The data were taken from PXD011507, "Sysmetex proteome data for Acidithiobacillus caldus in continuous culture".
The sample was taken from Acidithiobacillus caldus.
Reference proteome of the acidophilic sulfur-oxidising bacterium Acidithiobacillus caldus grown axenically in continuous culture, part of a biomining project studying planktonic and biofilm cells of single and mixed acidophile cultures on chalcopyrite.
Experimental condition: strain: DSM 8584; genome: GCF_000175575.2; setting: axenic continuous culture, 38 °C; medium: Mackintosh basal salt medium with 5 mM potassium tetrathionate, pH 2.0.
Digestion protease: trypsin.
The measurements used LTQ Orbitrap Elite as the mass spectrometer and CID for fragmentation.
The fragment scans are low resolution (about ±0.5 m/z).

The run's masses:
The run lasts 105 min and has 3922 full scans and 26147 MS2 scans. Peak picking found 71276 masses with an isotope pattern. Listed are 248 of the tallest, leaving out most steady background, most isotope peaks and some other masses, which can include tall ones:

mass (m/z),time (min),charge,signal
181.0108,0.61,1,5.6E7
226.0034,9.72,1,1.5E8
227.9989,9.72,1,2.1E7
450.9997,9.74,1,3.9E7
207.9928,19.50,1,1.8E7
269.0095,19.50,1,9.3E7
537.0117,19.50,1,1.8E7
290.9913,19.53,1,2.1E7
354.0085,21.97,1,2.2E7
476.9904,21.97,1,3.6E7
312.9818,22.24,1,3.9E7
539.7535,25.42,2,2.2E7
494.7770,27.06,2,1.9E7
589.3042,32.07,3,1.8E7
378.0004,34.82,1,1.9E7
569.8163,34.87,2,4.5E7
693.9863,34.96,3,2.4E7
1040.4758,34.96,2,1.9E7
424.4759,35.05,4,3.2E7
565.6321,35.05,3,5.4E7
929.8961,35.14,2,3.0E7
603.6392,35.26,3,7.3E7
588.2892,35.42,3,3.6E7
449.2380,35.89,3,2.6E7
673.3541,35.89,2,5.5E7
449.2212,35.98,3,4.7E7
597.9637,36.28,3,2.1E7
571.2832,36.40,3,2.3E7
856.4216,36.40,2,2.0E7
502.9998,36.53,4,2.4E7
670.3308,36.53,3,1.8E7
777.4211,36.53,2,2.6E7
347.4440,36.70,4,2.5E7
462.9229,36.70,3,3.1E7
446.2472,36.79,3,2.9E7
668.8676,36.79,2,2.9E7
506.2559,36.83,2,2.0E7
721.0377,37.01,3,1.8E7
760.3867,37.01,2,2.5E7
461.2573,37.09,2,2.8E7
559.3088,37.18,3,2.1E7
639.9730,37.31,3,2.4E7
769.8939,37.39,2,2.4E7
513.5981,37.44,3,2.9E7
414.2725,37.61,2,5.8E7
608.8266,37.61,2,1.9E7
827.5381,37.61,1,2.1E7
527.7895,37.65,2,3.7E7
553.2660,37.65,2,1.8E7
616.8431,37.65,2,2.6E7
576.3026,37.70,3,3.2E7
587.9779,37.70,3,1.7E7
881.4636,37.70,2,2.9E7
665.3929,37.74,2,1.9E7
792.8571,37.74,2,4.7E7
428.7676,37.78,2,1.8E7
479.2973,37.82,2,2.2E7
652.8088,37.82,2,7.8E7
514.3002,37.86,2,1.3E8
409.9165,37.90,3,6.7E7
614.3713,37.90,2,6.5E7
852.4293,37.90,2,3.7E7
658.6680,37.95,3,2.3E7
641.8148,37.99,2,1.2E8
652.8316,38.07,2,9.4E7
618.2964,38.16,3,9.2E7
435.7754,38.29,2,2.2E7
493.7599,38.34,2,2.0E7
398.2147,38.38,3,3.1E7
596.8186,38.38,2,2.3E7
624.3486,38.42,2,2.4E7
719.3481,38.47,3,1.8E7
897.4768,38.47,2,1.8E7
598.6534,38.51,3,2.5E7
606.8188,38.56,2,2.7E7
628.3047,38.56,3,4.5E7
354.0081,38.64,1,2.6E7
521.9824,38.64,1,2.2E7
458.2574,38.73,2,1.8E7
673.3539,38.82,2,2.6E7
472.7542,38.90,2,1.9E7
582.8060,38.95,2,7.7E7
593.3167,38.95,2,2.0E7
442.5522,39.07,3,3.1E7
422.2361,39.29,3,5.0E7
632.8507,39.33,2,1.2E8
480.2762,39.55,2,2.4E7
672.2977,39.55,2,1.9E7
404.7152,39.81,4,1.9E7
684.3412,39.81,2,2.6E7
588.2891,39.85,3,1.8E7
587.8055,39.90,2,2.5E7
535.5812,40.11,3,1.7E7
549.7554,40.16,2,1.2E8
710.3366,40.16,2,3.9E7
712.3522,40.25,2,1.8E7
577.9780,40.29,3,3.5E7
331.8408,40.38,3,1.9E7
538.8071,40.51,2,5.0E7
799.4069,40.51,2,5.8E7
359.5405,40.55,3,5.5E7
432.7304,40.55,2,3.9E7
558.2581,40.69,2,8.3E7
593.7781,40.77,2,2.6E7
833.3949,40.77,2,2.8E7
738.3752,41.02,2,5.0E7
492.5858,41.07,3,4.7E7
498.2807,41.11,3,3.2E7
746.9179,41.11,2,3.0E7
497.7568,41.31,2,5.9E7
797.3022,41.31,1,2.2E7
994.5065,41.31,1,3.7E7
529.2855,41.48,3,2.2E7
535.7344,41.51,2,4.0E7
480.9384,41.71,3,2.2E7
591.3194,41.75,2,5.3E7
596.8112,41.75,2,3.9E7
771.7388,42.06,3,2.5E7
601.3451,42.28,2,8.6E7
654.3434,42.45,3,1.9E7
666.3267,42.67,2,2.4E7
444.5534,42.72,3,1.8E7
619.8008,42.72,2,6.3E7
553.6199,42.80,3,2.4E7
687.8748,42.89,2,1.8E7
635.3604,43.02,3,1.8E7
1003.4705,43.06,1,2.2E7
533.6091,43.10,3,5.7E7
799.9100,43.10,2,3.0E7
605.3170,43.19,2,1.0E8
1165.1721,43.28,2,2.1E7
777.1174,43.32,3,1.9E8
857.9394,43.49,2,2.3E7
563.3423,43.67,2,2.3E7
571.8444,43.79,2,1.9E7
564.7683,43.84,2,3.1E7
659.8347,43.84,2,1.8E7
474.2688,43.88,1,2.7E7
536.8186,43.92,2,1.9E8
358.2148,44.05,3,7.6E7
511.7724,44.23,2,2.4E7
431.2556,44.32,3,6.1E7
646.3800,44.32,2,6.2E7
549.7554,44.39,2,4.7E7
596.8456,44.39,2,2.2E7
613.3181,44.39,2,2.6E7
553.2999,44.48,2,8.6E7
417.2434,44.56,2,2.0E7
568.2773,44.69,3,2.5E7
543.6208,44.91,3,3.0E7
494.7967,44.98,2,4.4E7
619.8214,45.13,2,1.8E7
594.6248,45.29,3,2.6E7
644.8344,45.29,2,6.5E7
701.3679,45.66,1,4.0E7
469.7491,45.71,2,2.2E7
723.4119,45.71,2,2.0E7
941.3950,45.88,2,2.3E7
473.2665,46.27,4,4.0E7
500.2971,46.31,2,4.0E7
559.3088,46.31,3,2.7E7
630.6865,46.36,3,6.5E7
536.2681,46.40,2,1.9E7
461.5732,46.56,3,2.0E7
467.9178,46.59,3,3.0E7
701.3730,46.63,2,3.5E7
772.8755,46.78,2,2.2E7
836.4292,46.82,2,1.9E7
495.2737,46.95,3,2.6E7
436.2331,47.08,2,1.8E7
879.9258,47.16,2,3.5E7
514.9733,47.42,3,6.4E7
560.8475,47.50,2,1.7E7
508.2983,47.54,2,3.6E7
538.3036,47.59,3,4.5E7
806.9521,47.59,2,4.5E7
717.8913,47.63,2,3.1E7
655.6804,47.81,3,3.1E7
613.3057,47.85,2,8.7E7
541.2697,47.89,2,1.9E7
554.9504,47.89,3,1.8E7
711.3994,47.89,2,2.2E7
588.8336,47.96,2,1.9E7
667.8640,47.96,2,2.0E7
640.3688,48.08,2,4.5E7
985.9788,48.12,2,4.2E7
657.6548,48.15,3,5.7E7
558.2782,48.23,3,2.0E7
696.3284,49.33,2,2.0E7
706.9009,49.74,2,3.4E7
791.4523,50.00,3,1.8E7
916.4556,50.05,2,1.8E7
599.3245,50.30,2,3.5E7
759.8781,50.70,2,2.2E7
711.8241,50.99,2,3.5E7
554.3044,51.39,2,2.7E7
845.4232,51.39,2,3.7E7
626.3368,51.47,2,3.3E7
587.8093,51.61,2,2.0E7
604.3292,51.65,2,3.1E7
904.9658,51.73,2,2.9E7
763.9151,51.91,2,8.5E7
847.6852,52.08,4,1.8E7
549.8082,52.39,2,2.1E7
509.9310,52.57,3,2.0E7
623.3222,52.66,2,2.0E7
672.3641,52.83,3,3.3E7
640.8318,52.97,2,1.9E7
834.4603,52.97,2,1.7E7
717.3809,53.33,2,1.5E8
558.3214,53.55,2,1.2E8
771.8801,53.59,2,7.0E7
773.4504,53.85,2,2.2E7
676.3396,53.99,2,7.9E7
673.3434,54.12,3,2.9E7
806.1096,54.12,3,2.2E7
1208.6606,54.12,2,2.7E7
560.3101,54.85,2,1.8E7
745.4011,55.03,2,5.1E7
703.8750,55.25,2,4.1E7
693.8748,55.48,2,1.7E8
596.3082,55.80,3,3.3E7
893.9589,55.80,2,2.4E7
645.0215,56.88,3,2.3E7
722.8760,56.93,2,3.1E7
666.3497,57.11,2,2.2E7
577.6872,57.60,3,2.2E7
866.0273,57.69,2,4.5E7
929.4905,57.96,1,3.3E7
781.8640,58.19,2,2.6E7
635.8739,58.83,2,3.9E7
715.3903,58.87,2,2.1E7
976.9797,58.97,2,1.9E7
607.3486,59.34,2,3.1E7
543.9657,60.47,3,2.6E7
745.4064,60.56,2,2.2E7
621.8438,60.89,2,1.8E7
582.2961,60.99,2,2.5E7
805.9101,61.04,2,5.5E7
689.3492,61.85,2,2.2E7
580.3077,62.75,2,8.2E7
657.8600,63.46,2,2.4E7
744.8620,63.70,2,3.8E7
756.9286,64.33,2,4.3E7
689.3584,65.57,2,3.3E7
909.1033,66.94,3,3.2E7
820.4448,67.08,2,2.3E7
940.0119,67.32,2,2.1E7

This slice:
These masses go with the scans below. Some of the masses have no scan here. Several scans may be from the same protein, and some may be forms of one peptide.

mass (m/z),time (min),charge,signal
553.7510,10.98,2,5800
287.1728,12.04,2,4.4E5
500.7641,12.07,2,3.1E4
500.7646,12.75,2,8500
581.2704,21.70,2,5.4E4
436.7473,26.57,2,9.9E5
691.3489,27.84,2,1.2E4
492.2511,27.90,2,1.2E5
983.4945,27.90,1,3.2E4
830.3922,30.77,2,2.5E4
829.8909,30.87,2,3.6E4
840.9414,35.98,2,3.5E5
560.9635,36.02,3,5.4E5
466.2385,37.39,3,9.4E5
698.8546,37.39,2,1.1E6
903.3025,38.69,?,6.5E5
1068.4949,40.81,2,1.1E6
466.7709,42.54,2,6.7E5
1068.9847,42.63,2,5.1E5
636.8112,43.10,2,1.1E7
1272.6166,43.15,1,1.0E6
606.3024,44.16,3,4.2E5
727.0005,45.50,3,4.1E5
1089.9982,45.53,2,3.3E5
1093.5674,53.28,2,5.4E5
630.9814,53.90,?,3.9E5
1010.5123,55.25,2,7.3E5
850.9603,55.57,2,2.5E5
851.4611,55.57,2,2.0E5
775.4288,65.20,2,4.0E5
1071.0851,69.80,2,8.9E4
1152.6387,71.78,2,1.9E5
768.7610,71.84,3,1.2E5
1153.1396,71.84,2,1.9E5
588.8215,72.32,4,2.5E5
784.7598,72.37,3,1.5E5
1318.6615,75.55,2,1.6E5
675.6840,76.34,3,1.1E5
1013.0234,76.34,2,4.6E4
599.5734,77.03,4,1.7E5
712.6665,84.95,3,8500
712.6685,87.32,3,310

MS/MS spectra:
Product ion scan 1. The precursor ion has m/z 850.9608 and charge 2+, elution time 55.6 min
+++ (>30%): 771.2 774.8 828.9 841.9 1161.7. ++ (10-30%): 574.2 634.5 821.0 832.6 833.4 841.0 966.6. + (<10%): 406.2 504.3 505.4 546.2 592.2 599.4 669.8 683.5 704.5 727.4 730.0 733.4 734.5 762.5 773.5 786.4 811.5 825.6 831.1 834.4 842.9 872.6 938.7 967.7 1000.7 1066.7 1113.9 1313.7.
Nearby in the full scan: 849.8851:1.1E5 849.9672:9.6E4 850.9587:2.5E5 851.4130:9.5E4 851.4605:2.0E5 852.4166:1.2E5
Ranking:
1. ELTDELKQQLDAAVK, probability 99%
Protein: ATP synthase subunit alpha (atpA, A0A1E7YX58)
Identified fragments: 599.4 [y6-NH3], 683.5 [b6-H2O], 727.4 [y7-NH3], 730.0 [y13++], 786.4 [y14++], 811.5 [b7-H2O], 841.9 [p-H2O++], 872.6 [y8], 1000.7 [y9], 1313.7 [b11]

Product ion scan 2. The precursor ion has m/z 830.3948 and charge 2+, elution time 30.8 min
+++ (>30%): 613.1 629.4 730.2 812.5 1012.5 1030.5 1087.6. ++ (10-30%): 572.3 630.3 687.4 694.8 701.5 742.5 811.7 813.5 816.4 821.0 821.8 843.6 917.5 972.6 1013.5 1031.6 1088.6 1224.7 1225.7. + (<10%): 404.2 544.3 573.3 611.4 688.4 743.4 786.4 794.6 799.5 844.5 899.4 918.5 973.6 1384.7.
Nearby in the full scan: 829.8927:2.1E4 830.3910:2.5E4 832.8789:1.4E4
Ranking:
1. AEAYHDETLPQEGAK picked at isotope +1, probability 99%
Protein: Phosphomethylpyrimidine synthase (thiC, A0A1E7YKU1)
Identified fragments: 404.2 [y4], 544.3 [a5 or y10++], 572.3 [b5], 573.3 [b5 isotope], 611.4 [y6-H2O], 613.1 [y11++], 629.4 [y6], 630.3 [y6 isotope], 687.4 [b6], 688.4 [b6 isotope], 730.2 [y13++], 742.5 [y7], 743.4 [y7 isotope], 794.6 [y14++], 816.4 [b7], 821.0 [p-H2O++], 843.6 [y8], 844.5 [y8 isotope], 899.4 [b8-H2O], 917.5 [b8], 918.5 [b8 isotope], 972.6 [y9], 973.6 [y9 isotope], 1012.5 [b9-H2O], 1013.5 [b9-H2O isotope], 1030.5 [b9], 1031.6 [b9 isotope], 1087.6 [y10], 1088.6 [y10 isotope], 1224.7 [y11], 1225.7 [y11 isotope], 1384.7 [b12]

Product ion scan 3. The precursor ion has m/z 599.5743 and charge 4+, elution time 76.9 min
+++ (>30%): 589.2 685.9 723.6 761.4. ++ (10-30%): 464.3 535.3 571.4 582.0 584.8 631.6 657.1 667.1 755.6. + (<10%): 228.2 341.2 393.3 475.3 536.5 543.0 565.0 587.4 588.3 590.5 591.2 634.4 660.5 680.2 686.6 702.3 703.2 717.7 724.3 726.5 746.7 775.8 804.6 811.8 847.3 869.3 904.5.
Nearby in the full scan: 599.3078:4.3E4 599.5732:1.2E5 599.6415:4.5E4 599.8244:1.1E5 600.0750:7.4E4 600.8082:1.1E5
Ranking:
1. [+43.0058]-ALLSYLHSSHQDLLDALEAKK, probability 75%
Protein: ATP synthase subunit alpha (atpA, A0A1E7YX58), if the peptide is right
Identified fragments: 228.2 [b2], 341.2 [b3], 475.3 [y4], 571.4 [y5-NH3], 588.3 [y5], 591.2 [b5], 657.1 [y17+++], 685.9 [y18+++], 723.6 [y19+++], 761.4 [y20+++], 869.3 [b15++], 904.5 [b16++]

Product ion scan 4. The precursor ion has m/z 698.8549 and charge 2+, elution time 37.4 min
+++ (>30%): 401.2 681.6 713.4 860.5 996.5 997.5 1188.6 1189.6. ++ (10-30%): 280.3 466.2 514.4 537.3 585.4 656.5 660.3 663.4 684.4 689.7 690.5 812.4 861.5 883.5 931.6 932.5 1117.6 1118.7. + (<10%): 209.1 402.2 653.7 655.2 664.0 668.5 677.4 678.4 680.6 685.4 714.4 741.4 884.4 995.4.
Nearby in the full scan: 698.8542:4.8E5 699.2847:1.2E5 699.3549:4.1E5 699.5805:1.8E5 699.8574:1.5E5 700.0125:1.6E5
Ranking:
1. AHAGEAFGAAIPER, probability 99%
Protein: Phosphomethylpyrimidine synthase (thiC, A0A1E7YKU1)
Identified fragments: 209.1 [b2], 280.3 [b3], 401.2 [y3], 402.2 [y3 isotope], 466.2 [b5], 514.4 [y4], 537.3 [b6], 585.4 [y5], 656.5 [y6], 663.4 [y13++], 684.4 [b7], 685.4 [b7 isotope], 689.7 [p-H2O++], 713.4 [y7], 714.4 [y7 isotope], 741.4 [b8], 812.4 [b9], 860.5 [y8], 861.5 [y8 isotope], 883.5 [b10], 884.4 [b10 isotope], 931.6 [y9], 932.5 [y9 isotope], 996.5 [b11], 997.5 [b11 isotope], 1117.6 [y11], 1118.7 [y11 isotope], 1188.6 [y12], 1189.6 [y12 isotope]

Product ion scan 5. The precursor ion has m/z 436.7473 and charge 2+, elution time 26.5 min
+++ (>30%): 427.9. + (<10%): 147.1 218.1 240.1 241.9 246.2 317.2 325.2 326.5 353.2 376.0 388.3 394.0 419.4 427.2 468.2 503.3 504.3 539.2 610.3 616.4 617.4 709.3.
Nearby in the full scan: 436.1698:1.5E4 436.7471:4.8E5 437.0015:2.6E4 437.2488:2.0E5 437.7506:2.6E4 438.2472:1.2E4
Ranking:
1. QQLDAAVK, probability 99%
Protein: ATP synthase subunit alpha (atpA, A0A1E7YX58)
Identified fragments: 240.1 [b2-NH3], 246.2 [y2], 317.2 [y3], 353.2 [b3-NH3], 388.3 [y4], 427.9 [p-H2O++], 468.2 [b4-NH3], 503.3 [y5], 504.3 [y5 isotope], 539.2 [b5-NH3], 610.3 [b6-NH3], 616.4 [y6], 617.4 [y6 isotope], 709.3 [b7-NH3]

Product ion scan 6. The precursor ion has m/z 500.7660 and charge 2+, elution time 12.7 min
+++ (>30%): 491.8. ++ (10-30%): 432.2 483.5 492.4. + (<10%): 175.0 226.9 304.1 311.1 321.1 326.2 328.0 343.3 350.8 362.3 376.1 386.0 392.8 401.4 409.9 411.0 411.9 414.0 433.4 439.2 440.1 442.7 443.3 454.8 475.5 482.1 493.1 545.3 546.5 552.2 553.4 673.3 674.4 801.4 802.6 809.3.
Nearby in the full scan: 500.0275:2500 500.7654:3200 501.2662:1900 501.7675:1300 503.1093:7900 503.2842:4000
Ranking:
1. QAQQLQER, probability 99%
Protein: Nucleoid-associated protein BAE27_06900 (BAE27_06900, A0A1E7YN62)
Identified fragments: 175.0 [y1], 304.1 [y2], 311.1 [b3-NH3], 401.4 [y6++], 432.2 [y3], 439.2 [b4-NH3], 440.1 [b4-NH3 isotope], 491.8 [p-H2O++], 545.3 [y4], 546.5 [y4 isotope], 552.2 [b5-NH3], 553.4 [b5-NH3 isotope], 673.3 [y5], 674.4 [y5 isotope], 809.3 [b7-NH3]

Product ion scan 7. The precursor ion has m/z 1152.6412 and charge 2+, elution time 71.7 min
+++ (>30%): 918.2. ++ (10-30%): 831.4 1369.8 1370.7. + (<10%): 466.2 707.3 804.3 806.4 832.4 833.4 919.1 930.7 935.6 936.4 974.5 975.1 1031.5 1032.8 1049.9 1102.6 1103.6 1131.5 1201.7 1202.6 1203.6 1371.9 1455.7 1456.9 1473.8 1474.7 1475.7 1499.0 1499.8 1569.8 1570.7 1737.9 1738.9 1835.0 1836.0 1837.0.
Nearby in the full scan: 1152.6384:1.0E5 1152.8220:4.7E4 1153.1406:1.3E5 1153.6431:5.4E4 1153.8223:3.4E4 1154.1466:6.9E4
Ranking:
1. IQDLPPAAEPAVATVPALEFVR, probability 99%
Protein: Heavy metal-binding domain-containing protein (BAE27_15635, A0A1E7YIT9)
Identified fragments: 806.4 [b8], 831.4 [y7], 832.4 [y7 isotope], 918.2 [y18++], 930.7 [y8], 935.6 [b9], 936.4 [b9 isotope], 974.5 [y19++], 1031.5 [y9], 1102.6 [y10], 1103.6 [b11], 1201.7 [y11], 1202.6 [b12], 1203.6 [b12 isotope], 1369.8 [y13], 1370.7 [y13 isotope], 1455.7 [b15-H2O], 1473.8 [b15], 1474.7 [b15 isotope], 1835.0 [y18], 1836.0 [y18 isotope]

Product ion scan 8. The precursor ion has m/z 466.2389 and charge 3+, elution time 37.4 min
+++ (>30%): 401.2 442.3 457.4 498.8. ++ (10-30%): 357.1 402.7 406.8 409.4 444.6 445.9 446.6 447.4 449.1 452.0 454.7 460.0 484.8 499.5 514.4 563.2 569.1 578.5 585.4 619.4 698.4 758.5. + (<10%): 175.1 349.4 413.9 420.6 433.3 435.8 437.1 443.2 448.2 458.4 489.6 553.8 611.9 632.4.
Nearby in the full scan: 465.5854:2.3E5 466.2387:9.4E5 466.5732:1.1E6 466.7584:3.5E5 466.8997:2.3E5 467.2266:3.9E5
The same neutral mass as scan 4, at another charge and at about the same time. Recurring here: that scan's y3, y4 and y5.
Ranking:
1. AHAGEAFGAAIPER, probability 90%
Protein: Phosphomethylpyrimidine synthase (thiC, A0A1E7YKU1)
Identified fragments: 175.1 [y1], 357.1 [y7++], 401.2 [y3], 406.8 [b9++], 433.3 [b10-H2O++], 442.3 [b10++], 457.4 [y9-H2O++], 498.8 [b11++], 514.4 [y4], 585.4 [y5], 611.9 [b13++]

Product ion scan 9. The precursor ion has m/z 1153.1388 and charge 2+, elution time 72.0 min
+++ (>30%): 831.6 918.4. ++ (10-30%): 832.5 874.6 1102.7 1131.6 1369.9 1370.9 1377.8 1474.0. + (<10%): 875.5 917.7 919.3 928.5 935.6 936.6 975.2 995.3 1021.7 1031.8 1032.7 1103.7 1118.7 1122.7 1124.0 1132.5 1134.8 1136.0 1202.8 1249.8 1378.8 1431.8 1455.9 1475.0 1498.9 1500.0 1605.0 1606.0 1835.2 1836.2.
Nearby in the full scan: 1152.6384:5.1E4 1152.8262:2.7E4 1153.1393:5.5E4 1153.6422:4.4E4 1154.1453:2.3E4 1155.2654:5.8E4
Ranking:
1. IQDLPPAAEPAVATVPALEFVR picked at isotope +1, probability 90%
Protein: Heavy metal-binding domain-containing protein (BAE27_15635, A0A1E7YIT9)
Identified fragments: 831.6 [y7], 832.5 [y7 isotope], 917.7 [b9-H2O], 918.4 [y18++], 935.6 [b9], 936.6 [b9 isotope], 1031.8 [y9], 1102.7 [y10], 1103.7 [b11], 1202.8 [b12], 1369.9 [y13], 1370.9 [y13 isotope], 1455.9 [b15-H2O], 1474.0 [b15], 1475.0 [b15 isotope], 1498.9 [y14], 1500.0 [y14 isotope], 1835.2 [y18], 1836.2 [y18 isotope]

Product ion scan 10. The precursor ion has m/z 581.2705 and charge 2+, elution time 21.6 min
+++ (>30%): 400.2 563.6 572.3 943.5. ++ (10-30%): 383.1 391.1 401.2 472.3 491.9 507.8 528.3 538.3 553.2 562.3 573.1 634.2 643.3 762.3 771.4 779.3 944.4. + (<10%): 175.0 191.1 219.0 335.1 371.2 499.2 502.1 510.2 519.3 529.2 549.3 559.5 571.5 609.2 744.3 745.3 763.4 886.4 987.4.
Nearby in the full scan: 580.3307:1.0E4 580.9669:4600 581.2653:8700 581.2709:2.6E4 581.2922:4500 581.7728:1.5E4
Ranking:
1. FAGDQDQPQR, probability 99%
Protein: Heavy metal-binding domain-containing protein (BAE27_15635, A0A1E7YIT9)
Identified fragments: 175.0 [y1], 191.1 [a2], 219.0 [b2], 383.1 [y3-NH3], 391.1 [b4], 400.2 [y3], 401.2 [y3 isotope], 472.3 [y8++], 502.1 [b5-NH3], 507.8 [y9++], 510.2 [y4-H2O], 519.3 [b5], 528.3 [y4], 529.2 [y4 isotope], 572.3 [p-H2O++], 573.1 [p-NH3++], 634.2 [b6], 643.3 [y5], 744.3 [b7-H2O], 745.3 [b7-NH3], 762.3 [b7], 763.4 [b7 isotope], 771.4 [y6], 886.4 [y7], 943.5 [y8], 944.4 [y8 isotope], 987.4 [b9]

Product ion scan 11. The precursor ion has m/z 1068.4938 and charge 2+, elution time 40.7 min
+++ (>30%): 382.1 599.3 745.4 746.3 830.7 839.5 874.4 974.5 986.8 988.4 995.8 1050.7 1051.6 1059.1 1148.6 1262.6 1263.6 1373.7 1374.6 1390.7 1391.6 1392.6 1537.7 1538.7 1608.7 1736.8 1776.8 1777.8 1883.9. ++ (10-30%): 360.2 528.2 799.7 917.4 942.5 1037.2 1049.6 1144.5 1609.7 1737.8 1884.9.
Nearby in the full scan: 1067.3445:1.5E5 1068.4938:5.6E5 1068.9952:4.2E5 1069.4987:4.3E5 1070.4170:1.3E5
Ranking:
1. HDFGAAFQNSSGGDTNAVNVK, probability 99%
Protein: Outer membrane protein beta-barrel domain-containing protein (BAE30_02915, A0A1E7Z037)
Identified fragments: 360.2 [y3], 382.1 [b3-H2O], 528.2 [b5], 599.3 [b6], 745.4 [y7], 839.5 [b17++], 874.4 [b8], 917.4 [y9], 942.5 [y19++], 974.5 [y10], 988.4 [b9], 1144.5 [b11-H2O], 1148.6 [y12], 1262.6 [y13], 1263.6 [y13 isotope], 1390.7 [y14], 1391.6 [b14], 1392.6 [b14 isotope], 1537.7 [y15], 1538.7 [y15 isotope], 1608.7 [y16], 1609.7 [y16 isotope], 1736.8 [y18], 1737.8 [y18 isotope], 1776.8 [b18], 1777.8 [b18 isotope], 1883.9 [y19], 1884.9 [y19 isotope]

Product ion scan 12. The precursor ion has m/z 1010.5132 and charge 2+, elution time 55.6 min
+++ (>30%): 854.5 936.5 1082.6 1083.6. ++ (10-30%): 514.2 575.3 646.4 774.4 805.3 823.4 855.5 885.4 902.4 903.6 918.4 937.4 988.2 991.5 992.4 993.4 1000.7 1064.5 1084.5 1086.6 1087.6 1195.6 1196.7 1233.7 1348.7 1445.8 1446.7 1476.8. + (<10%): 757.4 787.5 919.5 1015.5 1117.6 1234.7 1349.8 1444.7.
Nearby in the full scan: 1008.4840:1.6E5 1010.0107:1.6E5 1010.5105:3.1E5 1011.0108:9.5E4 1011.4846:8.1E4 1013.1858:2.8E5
Ranking:
1. ISQDVQDFALQQAGLEEK picked at isotope +1, probability 99%
Protein: Phosphomethylpyrimidine synthase (thiC, A0A1E7YKU1)
Identified fragments: 575.3 [y5], 646.4 [y6], 757.4 [y7-NH3], 774.4 [y7], 885.4 [y8-NH3], 902.4 [y8], 903.6 [y8 isotope], 1015.5 [y9], 1086.6 [y10], 1087.6 [y10 isotope], 1117.6 [b10], 1233.7 [y11], 1234.7 [y11 isotope], 1348.7 [y12], 1349.8 [y12 isotope], 1444.7 [b13], 1476.8 [y13]

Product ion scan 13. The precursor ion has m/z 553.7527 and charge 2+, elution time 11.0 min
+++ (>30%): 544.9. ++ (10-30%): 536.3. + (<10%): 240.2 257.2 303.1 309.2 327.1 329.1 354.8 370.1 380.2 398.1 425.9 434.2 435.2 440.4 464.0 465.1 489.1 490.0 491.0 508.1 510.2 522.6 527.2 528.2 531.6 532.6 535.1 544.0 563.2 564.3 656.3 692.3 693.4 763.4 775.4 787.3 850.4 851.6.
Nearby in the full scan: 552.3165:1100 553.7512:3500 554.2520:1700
Ranking:
1. QQSAEEMQR, probability 98%
Protein: Heavy metal-binding domain-containing protein (BAE27_15635, A0A1E7YIT9)
Identified fragments: 303.1 [y2], 327.1 [b3-NH3], 398.1 [b4-NH3], 434.2 [y3], 435.2 [y3 isotope], 527.2 [b5-NH3], 528.2 [b5-NH3 isotope], 544.9 [p-H2O++], 563.2 [y4], 564.3 [y4 isotope], 656.3 [b6-NH3], 692.3 [y5], 693.4 [y5 isotope], 850.4 [y7], 851.6 [y7 isotope]

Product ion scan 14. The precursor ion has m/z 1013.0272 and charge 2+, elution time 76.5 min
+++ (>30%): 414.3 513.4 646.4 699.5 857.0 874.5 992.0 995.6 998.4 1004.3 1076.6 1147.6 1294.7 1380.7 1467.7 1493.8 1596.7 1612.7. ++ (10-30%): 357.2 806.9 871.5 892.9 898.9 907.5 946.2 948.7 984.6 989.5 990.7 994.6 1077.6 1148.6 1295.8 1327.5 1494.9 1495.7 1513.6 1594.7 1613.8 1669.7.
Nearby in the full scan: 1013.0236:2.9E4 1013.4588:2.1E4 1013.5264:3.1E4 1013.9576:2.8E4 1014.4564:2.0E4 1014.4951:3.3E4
Ranking:
1. ELAAFAQFASDLDEITRK, probability 90%
Protein: ATP synthase subunit alpha (atpA, A0A1E7YX58)
Identified fragments: 357.2 [a4], 646.4 [y5], 874.5 [y7], 948.7 [y17++], 989.5 [y8], 1004.3 [p-H2O++], 1076.6 [y9], 1077.6 [y9 isotope], 1147.6 [y10], 1148.6 [y10 isotope], 1294.7 [y11], 1295.8 [y11 isotope], 1493.8 [y13], 1494.9 [y13 isotope]

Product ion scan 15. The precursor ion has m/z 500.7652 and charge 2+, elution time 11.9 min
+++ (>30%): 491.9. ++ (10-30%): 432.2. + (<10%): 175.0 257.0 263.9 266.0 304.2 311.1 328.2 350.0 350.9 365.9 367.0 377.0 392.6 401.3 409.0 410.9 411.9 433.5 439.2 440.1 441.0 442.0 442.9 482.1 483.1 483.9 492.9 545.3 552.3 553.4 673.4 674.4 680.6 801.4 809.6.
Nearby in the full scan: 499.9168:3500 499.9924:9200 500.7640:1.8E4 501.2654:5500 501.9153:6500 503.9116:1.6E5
Same precursor as scan 6. Shared peaks include scan 6's y2, y3, y4, y5 and y6++.
Ranking:
1. QAQQLQER, probability 99%
Protein: Nucleoid-associated protein BAE27_06900 (BAE27_06900, A0A1E7YN62)
Identified fragments: 304.2 [y2], 311.1 [b3-NH3], 328.2 [b3], 401.3 [y6++], 432.2 [y3], 439.2 [b4-NH3], 440.1 [b4-NH3 isotope], 491.9 [p-H2O++], 545.3 [y4], 552.3 [b5-NH3], 553.4 [b5-NH3 isotope], 673.4 [y5], 674.4 [y5 isotope], 801.4 [y6]

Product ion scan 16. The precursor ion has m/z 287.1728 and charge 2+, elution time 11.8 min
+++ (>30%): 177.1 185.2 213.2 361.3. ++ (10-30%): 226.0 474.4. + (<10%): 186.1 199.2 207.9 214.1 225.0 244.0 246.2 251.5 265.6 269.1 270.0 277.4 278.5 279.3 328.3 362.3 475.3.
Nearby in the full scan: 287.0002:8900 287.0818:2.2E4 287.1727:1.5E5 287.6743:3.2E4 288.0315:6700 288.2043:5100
Ranking: not identified

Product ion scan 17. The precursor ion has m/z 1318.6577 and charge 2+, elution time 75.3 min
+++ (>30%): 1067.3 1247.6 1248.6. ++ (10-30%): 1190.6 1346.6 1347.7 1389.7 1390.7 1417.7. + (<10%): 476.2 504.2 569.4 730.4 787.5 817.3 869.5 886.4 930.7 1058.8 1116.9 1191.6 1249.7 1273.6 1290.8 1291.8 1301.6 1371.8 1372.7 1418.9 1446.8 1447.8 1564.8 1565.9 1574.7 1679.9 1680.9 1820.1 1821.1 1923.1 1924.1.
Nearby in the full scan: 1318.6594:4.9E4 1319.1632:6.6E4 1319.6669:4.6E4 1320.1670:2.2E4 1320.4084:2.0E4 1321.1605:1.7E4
Ranking:
1. GAYLVPLNEDFAVGPYLSYQYTR, probability 99%
Protein: Outer membrane protein beta-barrel domain-containing protein (BAE30_02915, A0A1E7Z037)
Identified fragments: 476.2 [a5], 504.2 [b5], 730.4 [y5], 817.3 [y6], 1067.3 [y18++], 1190.6 [y9], 1191.6 [y9 isotope], 1247.6 [y10], 1248.6 [y10 isotope], 1273.6 [b12-NH3], 1346.6 [y11], 1347.7 [y11 isotope], 1371.8 [b13-H2O], 1372.7 [b13-NH3], 1389.7 [b13], 1390.7 [b13 isotope], 1417.7 [y12], 1446.8 [b14], 1564.8 [y13], 1565.9 [y13 isotope], 1679.9 [y14], 1680.9 [y14 isotope], 1820.1 [b17], 1821.1 [b17 isotope]

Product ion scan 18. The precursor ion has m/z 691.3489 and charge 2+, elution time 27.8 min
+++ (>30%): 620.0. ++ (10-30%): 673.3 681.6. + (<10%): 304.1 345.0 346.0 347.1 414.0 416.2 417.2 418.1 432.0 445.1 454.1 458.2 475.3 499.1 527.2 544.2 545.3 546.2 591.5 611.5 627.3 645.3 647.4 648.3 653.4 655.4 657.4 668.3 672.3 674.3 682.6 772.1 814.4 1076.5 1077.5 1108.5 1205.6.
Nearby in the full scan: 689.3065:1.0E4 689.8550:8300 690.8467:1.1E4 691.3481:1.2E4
Ranking:
1. AAPGGNVTQMHAAR picked at isotope +1, probability 55%
Protein: Phosphomethylpyrimidine synthase (thiC, A0A1E7YKU1), if the peptide is right
Identified fragments: 620.0 [y12++], 655.4 [y13++], 668.3 [b8], 681.6 [p-H2O++], 814.4 [y7]

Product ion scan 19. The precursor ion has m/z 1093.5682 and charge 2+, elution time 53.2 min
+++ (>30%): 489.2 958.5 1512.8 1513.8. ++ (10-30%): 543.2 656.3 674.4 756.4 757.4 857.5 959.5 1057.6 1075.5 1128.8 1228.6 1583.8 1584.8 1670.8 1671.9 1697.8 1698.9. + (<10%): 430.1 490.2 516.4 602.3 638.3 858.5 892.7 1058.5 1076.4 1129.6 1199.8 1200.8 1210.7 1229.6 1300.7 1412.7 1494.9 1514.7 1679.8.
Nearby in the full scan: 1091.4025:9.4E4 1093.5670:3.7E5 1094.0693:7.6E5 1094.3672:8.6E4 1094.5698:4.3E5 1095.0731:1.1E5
Ranking:
1. SSDILSAPDTAAVTTGPIPGSTK, probability 99%
Protein: Phosphomethylpyrimidine synthase (thiC, A0A1E7YKU1)
Identified fragments: 489.2 [y5], 490.2 [y5 isotope], 516.4 [b5], 602.3 [y6], 656.3 [b7-H2O], 674.4 [b7], 756.4 [y8], 757.4 [y8 isotope], 857.5 [y9], 892.7 [y19++], 958.5 [y10], 959.5 [y10 isotope], 1057.6 [y11], 1128.8 [y12], 1199.8 [y13], 1200.8 [y13 isotope], 1210.7 [b13-H2O], 1228.6 [b13], 1229.6 [b13 isotope], 1300.7 [y14], 1412.7 [b15-H2O], 1494.9 [y16-H2O], 1512.8 [y16], 1513.8 [y16 isotope], 1583.8 [y17], 1670.8 [y18], 1671.9 [y18 isotope], 1679.8 [b18-H2O], 1697.8 [b18], 1698.9 [b18 isotope]

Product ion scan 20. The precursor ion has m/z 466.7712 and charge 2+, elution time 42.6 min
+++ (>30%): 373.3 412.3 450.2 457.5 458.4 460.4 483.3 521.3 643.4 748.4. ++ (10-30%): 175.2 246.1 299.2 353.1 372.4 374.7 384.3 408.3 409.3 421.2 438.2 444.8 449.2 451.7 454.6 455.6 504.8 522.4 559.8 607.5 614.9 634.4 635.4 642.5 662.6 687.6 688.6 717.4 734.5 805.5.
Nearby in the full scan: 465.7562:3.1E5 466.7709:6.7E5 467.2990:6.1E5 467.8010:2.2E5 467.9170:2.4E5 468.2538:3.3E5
Ranking:
1. LANLAGFAR, probability 99%
Protein: glycine dehydrogenase (aminomethyl-transferring) (BAE27_10610, A0A1E7YL09)
Identified fragments: 175.2 [y1], 246.1 [y2], 299.2 [b3], 384.3 [a4], 412.3 [b4], 450.2 [y4], 457.5 [p-H2O++], 483.3 [b5], 521.3 [y5], 522.4 [y5 isotope], 634.4 [y6], 748.4 [y7]

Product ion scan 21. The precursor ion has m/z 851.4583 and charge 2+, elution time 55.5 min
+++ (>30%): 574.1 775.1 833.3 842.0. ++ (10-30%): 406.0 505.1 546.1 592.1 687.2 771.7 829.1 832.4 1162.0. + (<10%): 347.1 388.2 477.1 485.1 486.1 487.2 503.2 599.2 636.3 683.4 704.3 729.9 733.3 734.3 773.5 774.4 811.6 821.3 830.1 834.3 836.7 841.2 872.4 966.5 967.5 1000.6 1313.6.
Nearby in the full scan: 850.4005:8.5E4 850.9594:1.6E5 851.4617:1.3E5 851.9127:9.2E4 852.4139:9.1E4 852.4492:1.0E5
Ranking:
1. ELTDELKQQLDAAVK picked at isotope +1, probability 70%
Protein: ATP synthase subunit alpha (atpA, A0A1E7YX58), if the peptide is right
Identified fragments: 388.2 [y4], 485.1 [y5-H2O], 486.1 [y5-NH3], 503.2 [y5], 599.2 [y6-NH3], 683.4 [b6-H2O], 729.9 [y13++], 842.0 [p-H2O++], 872.4 [y8], 1000.6 [y9], 1313.6 [b11]

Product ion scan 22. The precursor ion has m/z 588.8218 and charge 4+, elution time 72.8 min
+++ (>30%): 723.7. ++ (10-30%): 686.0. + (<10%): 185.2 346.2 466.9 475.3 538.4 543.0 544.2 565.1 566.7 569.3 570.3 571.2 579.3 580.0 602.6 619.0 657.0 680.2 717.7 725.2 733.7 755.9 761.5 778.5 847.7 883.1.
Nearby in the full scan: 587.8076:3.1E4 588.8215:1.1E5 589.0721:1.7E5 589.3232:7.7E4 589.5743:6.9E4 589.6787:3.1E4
Ranking:
1. ALLSYLHSSHQDLLDALEAKK, probability 99%
Protein: ATP synthase subunit alpha (atpA, A0A1E7YX58)
Identified fragments: 571.2 [y5-NH3], 657.0 [y17+++], 686.0 [y18+++], 723.7 [y19+++], 761.5 [y20+++], 847.7 [b15++]

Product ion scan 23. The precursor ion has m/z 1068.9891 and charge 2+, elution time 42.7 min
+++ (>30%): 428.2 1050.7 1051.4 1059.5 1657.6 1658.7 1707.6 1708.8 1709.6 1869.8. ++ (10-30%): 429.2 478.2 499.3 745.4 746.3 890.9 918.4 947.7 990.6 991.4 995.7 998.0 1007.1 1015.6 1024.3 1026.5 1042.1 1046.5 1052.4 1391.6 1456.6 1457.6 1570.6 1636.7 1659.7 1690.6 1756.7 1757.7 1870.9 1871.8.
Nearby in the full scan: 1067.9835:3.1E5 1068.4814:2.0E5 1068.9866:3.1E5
Ranking:
1. HDFGAAFQ[+0.9840]NSSGGDTNAVNVK, probability 15%
2. HDFGAAFQN[+0.9840]SSGGDTNAVNVK, probability 15%
3. HDFGAAFQNSSGGDTN[+0.9840]AVNVK, probability 10%
4. HDFGAAFQNSSGGDTNAVN[+0.9840]VK, probability 10%
Positional isomers that this scan does not fully resolve.
Protein: Outer membrane protein beta-barrel domain-containing protein (BAE30_02915, A0A1E7Z037), if the peptide is right
Identified fragments (best match): 745.4 [y7], 746.3 [b7], 991.4 [y20-H2O++], 1391.6 [y14]

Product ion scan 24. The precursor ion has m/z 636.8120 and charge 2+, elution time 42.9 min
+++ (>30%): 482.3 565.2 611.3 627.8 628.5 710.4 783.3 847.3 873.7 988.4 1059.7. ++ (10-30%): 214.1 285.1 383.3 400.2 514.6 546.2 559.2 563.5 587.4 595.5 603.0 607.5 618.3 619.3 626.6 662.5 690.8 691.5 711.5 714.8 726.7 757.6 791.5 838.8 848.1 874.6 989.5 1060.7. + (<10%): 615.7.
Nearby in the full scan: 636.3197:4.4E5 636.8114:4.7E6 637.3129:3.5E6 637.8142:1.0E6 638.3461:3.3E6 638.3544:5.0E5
Ranking:
1. VNADYVESFTK, probability 99%
Protein: ATP synthase subunit alpha (atpA, A0A1E7YX58)
Identified fragments: 214.1 [b2], 285.1 [b3], 383.3 [b4-NH3], 400.2 [b4], 482.3 [y4], 546.2 [b5-NH3], 563.5 [b5], 587.4 [y10++], 611.3 [y5], 627.8 [p-H2O++], 662.5 [b6], 710.4 [y6], 711.5 [y6 isotope], 791.5 [b7], 873.7 [y7], 874.6 [y7 isotope], 988.4 [y8], 989.5 [y8 isotope], 1059.7 [y9], 1060.7 [y9 isotope]

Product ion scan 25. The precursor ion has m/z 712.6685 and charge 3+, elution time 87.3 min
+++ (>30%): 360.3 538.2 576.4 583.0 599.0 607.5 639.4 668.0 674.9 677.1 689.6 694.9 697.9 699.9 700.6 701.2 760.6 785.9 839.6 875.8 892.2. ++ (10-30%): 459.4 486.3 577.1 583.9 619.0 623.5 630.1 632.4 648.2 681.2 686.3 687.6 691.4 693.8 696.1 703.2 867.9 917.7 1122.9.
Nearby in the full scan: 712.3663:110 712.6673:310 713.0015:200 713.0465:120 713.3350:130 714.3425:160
The same neutral mass as scan 11, in a different charge state, but 47 min later. Shared peaks include scan 11's b17++, y3 and y9.
Ranking:
1. HDFGAAFQNSSGGDTNAVNVK, probability 90%
Protein: Outer membrane protein beta-barrel domain-containing protein (BAE30_02915, A0A1E7Z037)
Identified fragments: 360.3 [y3], 459.4 [y4 or y9++], 538.2 [b10++], 630.1 [b13-H2O++], 839.6 [b17++], 917.7 [y9]

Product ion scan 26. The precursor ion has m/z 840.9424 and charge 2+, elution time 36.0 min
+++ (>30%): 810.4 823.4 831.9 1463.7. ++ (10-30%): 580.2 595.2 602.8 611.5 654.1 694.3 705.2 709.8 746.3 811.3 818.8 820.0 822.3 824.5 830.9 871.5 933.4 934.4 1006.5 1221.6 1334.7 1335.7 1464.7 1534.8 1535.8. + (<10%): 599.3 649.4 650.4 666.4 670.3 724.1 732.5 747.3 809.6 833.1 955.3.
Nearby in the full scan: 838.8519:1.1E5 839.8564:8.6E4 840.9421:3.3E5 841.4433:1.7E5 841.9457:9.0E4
Ranking:
1. VYNNYRPVNTIEAK, probability 99%
Protein: Polysaccharide chain length determinant N-terminal domain-containing protein (BAE30_07430, A0A1E7YW06)
Identified fragments: 611.5 [b10++], 709.8 [y12++], 732.5 [b12++], 810.4 [b6], 811.3 [b6 isotope], 831.9 [p-H2O++], 871.5 [y8], 1006.5 [b8], 1221.6 [b10], 1334.7 [b11], 1335.7 [b11 isotope], 1463.7 [b12], 1464.7 [b12 isotope], 1534.8 [b13], 1535.8 [b13 isotope]

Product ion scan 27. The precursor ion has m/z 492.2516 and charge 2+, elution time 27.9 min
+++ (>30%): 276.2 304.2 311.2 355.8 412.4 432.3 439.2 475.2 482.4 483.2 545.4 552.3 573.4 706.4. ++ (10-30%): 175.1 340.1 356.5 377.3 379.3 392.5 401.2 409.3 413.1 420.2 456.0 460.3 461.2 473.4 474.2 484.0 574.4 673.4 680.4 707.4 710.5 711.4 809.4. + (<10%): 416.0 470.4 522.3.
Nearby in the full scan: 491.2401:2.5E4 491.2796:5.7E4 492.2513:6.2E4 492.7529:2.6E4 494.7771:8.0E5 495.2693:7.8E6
Relative to scan 15, this peptide measures about 17.03 Da lighter. Shared peaks include that scan's y2, y3, y4, y5 and y6++. Shifted by that mass: scan 15's b3 to 311.2.
Ranking:
1. [-17.0265]-QAQQLQER, probability 99%
Protein: Nucleoid-associated protein BAE27_06900 (BAE27_06900, A0A1E7YN62)
Identified fragments: 175.1 [y1], 304.2 [y2], 311.2 [b3], 401.2 [y6++], 432.3 [y3], 439.2 [b4], 545.4 [y4], 552.3 [b5], 673.4 [y5], 680.4 [b6], 809.4 [b7]

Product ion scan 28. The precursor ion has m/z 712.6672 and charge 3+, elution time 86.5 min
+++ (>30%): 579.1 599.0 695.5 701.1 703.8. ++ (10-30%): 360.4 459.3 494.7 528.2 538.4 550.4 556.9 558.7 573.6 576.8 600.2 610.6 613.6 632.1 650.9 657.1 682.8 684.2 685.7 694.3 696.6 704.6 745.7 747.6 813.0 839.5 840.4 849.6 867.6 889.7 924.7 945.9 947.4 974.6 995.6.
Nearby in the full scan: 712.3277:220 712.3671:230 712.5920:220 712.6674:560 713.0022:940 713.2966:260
Same precursor as scan 25. The peaks in common include scan 25's b10++, b17++ and y3.
Ranking:
1. HDFGAAFQNSSGGDTNAVNVK, probability 99%
Protein: Outer membrane protein beta-barrel domain-containing protein (BAE30_02915, A0A1E7Z037)
Identified fragments: 360.4 [y3], 459.3 [y4], 494.7 [b9++], 528.2 [b5], 538.4 [b10++], 599.0 [b6], 600.2 [b6 isotope], 610.6 [b12++], 632.1 [y13++], 839.5 [b17++], 840.4 [y17++], 945.9 [b19++], 974.6 [y10], 995.6 [b20++]

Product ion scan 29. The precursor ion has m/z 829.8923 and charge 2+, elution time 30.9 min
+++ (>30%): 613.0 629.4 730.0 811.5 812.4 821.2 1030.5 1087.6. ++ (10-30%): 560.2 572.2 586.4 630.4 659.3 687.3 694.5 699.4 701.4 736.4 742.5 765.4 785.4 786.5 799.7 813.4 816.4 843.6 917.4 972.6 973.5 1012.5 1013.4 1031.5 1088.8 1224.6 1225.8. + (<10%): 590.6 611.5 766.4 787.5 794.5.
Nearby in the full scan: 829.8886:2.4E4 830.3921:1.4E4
Ranking:
1. AEAYHDETLPQEGAK, probability 99%
Protein: Phosphomethylpyrimidine synthase (thiC, A0A1E7YKU1)
Identified fragments: 572.2 [b5], 613.0 [y11++], 629.4 [y6], 630.4 [y6 isotope], 659.3 [a6], 687.3 [b6], 694.5 [y12++], 730.0 [y13++], 742.5 [y7], 794.5 [y14++], 816.4 [b7], 821.2 [p-H2O++], 843.6 [y8], 917.4 [b8], 972.6 [y9], 973.5 [y9 isotope], 1012.5 [b9-H2O], 1013.4 [b9-H2O isotope], 1030.5 [b9], 1031.5 [b9 isotope], 1087.6 [y10], 1088.8 [y10 isotope], 1224.6 [y11], 1225.8 [y11 isotope]

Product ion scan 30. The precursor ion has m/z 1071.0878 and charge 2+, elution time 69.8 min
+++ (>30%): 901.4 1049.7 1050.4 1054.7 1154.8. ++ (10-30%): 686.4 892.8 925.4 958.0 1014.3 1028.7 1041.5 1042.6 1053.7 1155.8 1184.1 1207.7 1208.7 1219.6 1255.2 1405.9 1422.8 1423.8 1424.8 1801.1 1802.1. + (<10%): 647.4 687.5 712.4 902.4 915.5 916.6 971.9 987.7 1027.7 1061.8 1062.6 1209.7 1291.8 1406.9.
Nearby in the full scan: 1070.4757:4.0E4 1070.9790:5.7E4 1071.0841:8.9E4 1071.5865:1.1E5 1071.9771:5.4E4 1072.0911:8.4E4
Ranking:
1. [+43.0058]-AIIPANINHPELEPMIIGR, probability 40%
Protein: Phosphomethylpyrimidine synthase (thiC, A0A1E7YKU1), if the peptide is right
Identified fragments: 686.4 [y6], 687.5 [y6 isotope], 901.4 [y16++], 958.0 [y17++], 987.7 [b9], 1014.3 [y18++], 1154.8 [y10], 1155.8 [y10 isotope], 1291.8 [y11], 1405.9 [y12], 1406.9 [y12 isotope], 1801.1 [y16], 1802.1 [y16 isotope]

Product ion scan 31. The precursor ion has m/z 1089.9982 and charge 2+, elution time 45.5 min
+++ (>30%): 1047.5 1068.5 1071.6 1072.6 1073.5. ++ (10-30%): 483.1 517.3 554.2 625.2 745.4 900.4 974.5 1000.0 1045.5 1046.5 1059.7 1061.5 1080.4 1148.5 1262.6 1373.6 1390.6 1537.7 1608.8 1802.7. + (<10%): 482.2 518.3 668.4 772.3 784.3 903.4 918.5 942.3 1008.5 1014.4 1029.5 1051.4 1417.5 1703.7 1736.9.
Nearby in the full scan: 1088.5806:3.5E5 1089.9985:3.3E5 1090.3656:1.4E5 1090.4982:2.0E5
Relative to scan 11, the neutral mass is about 43.01 Da heavier. Shared peaks include scan 11's y10, y12, y13, y14, y15, y16, y18 and y19++.
Ranking:
1. [+43.0058]-HDFGAAFQNSSGGDTNAVNVK, probability 90%
Protein: Outer membrane protein beta-barrel domain-containing protein (BAE30_02915, A0A1E7Z037)
Identified fragments: 482.2 [b4-H2O], 483.1 [b4-NH3], 554.2 [b5-NH3], 625.2 [b6-NH3], 745.4 [y7], 772.3 [b7-NH3], 900.4 [b8-NH3], 942.3 [y19++], 974.5 [y10], 1000.0 [y20++], 1014.4 [b9-NH3], 1061.5 [y11], 1148.5 [y12], 1262.6 [y13], 1373.6 [y14-NH3], 1390.6 [y14], 1417.5 [b14-NH3], 1537.7 [y15], 1608.8 [y16], 1703.7 [b17-NH3], 1736.9 [y18], 1802.7 [b18-NH3]

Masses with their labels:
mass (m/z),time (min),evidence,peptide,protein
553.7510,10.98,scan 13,QQSAEEMQR,Heavy metal-binding domain-containing protein (A0A1E7YIT9)
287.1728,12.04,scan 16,unknown,-
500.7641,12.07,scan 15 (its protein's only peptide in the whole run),QAQQLQER,Nucleoid-associated protein BAE27_06900 (A0A1E7YN62) (rests on one peptide)
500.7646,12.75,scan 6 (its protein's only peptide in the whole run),QAQQLQER,Nucleoid-associated protein BAE27_06900 (A0A1E7YN62) (rests on one peptide)
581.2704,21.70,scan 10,FAGDQDQPQR,Heavy metal-binding domain-containing protein (A0A1E7YIT9)
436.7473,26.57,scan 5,QQLDAAVK,atpA
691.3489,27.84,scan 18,AAPGGNVTQMHAAR picked at isotope +1 (uncertain),"thiC, if the peptide is right"
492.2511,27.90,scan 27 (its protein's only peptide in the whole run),[-17.0265]-QAQQLQER,Nucleoid-associated protein BAE27_06900 (A0A1E7YN62) (rests on one peptide)
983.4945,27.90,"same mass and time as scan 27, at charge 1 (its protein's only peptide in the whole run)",[-17.0265]-QAQQLQER,Nucleoid-associated protein BAE27_06900 (A0A1E7YN62) (rests on one peptide)
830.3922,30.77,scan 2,AEAYHDETLPQEGAK picked at isotope +1,thiC
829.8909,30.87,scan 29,AEAYHDETLPQEGAK,thiC
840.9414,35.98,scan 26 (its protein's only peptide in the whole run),VYNNYRPVNTIEAK,Polysaccharide chain length determinant N-terminal domain-containing protein (A0A1E7YW06) (rests on one peptide)
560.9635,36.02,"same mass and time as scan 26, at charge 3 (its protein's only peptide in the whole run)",VYNNYRPVNTIEAK,Polysaccharide chain length determinant N-terminal domain-containing protein (A0A1E7YW06) (rests on one peptide)
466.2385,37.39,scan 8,AHAGEAFGAAIPER,thiC
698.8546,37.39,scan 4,AHAGEAFGAAIPER,thiC
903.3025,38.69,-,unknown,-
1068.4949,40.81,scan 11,HDFGAAFQNSSGGDTNAVNVK,Outer membrane protein beta-barrel domain-containing protein (A0A1E7Z037)
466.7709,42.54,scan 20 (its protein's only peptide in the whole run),LANLAGFAR,glycine dehydrogenase (aminomethyl-transferring) (A0A1E7YL09) (rests on one peptide)
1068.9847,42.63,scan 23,HDFGAAFQ[+0.9840]NSSGGDTNAVNVK (only a guess),"Outer membrane protein beta-barrel domain-containing protein (A0A1E7Z037), if the peptide is right"
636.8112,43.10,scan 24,VNADYVESFTK,atpA
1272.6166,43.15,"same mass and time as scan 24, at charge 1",VNADYVESFTK,atpA
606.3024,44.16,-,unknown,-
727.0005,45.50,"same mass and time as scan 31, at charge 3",[+43.0058]-HDFGAAFQNSSGGDTNAVNVK,Outer membrane protein beta-barrel domain-containing protein (A0A1E7Z037)
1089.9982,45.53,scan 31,[+43.0058]-HDFGAAFQNSSGGDTNAVNVK,Outer membrane protein beta-barrel domain-containing protein (A0A1E7Z037)
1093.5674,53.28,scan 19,SSDILSAPDTAAVTTGPIPGSTK,thiC
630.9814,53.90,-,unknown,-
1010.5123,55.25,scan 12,ISQDVQDFALQQAGLEEK picked at isotope +1,thiC
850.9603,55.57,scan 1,ELTDELKQQLDAAVK,atpA
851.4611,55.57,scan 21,ELTDELKQQLDAAVK picked at isotope +1 (uncertain),"atpA, if the peptide is right"
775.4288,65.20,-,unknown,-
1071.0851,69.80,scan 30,[+43.0058]-AIIPANINHPELEPMIIGR (only a guess),"thiC, if the peptide is right"
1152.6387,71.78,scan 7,IQDLPPAAEPAVATVPALEFVR,Heavy metal-binding domain-containing protein (A0A1E7YIT9)
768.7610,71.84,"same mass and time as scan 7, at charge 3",IQDLPPAAEPAVATVPALEFVR,Heavy metal-binding domain-containing protein (A0A1E7YIT9)
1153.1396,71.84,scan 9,IQDLPPAAEPAVATVPALEFVR picked at isotope +1,Heavy metal-binding domain-containing protein (A0A1E7YIT9)
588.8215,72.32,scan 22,ALLSYLHSSHQDLLDALEAKK,atpA
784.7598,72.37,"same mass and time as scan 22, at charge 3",ALLSYLHSSHQDLLDALEAKK,atpA
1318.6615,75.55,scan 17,GAYLVPLNEDFAVGPYLSYQYTR,Outer membrane protein beta-barrel domain-containing protein (A0A1E7Z037)
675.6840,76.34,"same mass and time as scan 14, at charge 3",ELAAFAQFASDLDEITRK,atpA
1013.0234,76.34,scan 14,ELAAFAQFASDLDEITRK,atpA
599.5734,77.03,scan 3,[+43.0058]-ALLSYLHSSHQDLLDALEAKK (uncertain),"atpA, if the peptide is right"
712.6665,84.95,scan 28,HDFGAAFQNSSGGDTNAVNVK,Outer membrane protein beta-barrel domain-containing protein (A0A1E7Z037)
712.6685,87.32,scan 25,HDFGAAFQNSSGGDTNAVNVK,Outer membrane protein beta-barrel domain-containing protein (A0A1E7Z037)

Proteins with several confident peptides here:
- Scans 1, 5, 14, 22 and 24: 5 peptides of ATP synthase subunit alpha (atpA, A0A1E7YX58). These scans cover residues 305-315, 403-420 and 471-506 of its 514 residues. Scans 3 and 21 may belong here too.
- Scans 2, 4, 8, 12, 19 and 29: 4 peptides of Phosphomethylpyrimidine synthase (thiC, A0A1E7YKU1). These scans cover residues 5-27, 179-192, 557-571 and 588-605 of its 620 residues. Scans 18 and 30 may belong here too.
- Scans 7, 9, 10 and 13: 3 peptides of Heavy metal-binding domain-containing protein (BAE27_15635, A0A1E7YIT9). These scans cover residues 35-43, 162-183 and 270-279 of its 325 residues.
- Scans 11, 17, 25, 28 and 31: 2 peptides of Outer membrane protein beta-barrel domain-containing protein (BAE30_02915, A0A1E7Z037). These scans cover residues 31-74 of its 185 residues. Scan 23 may belong here too.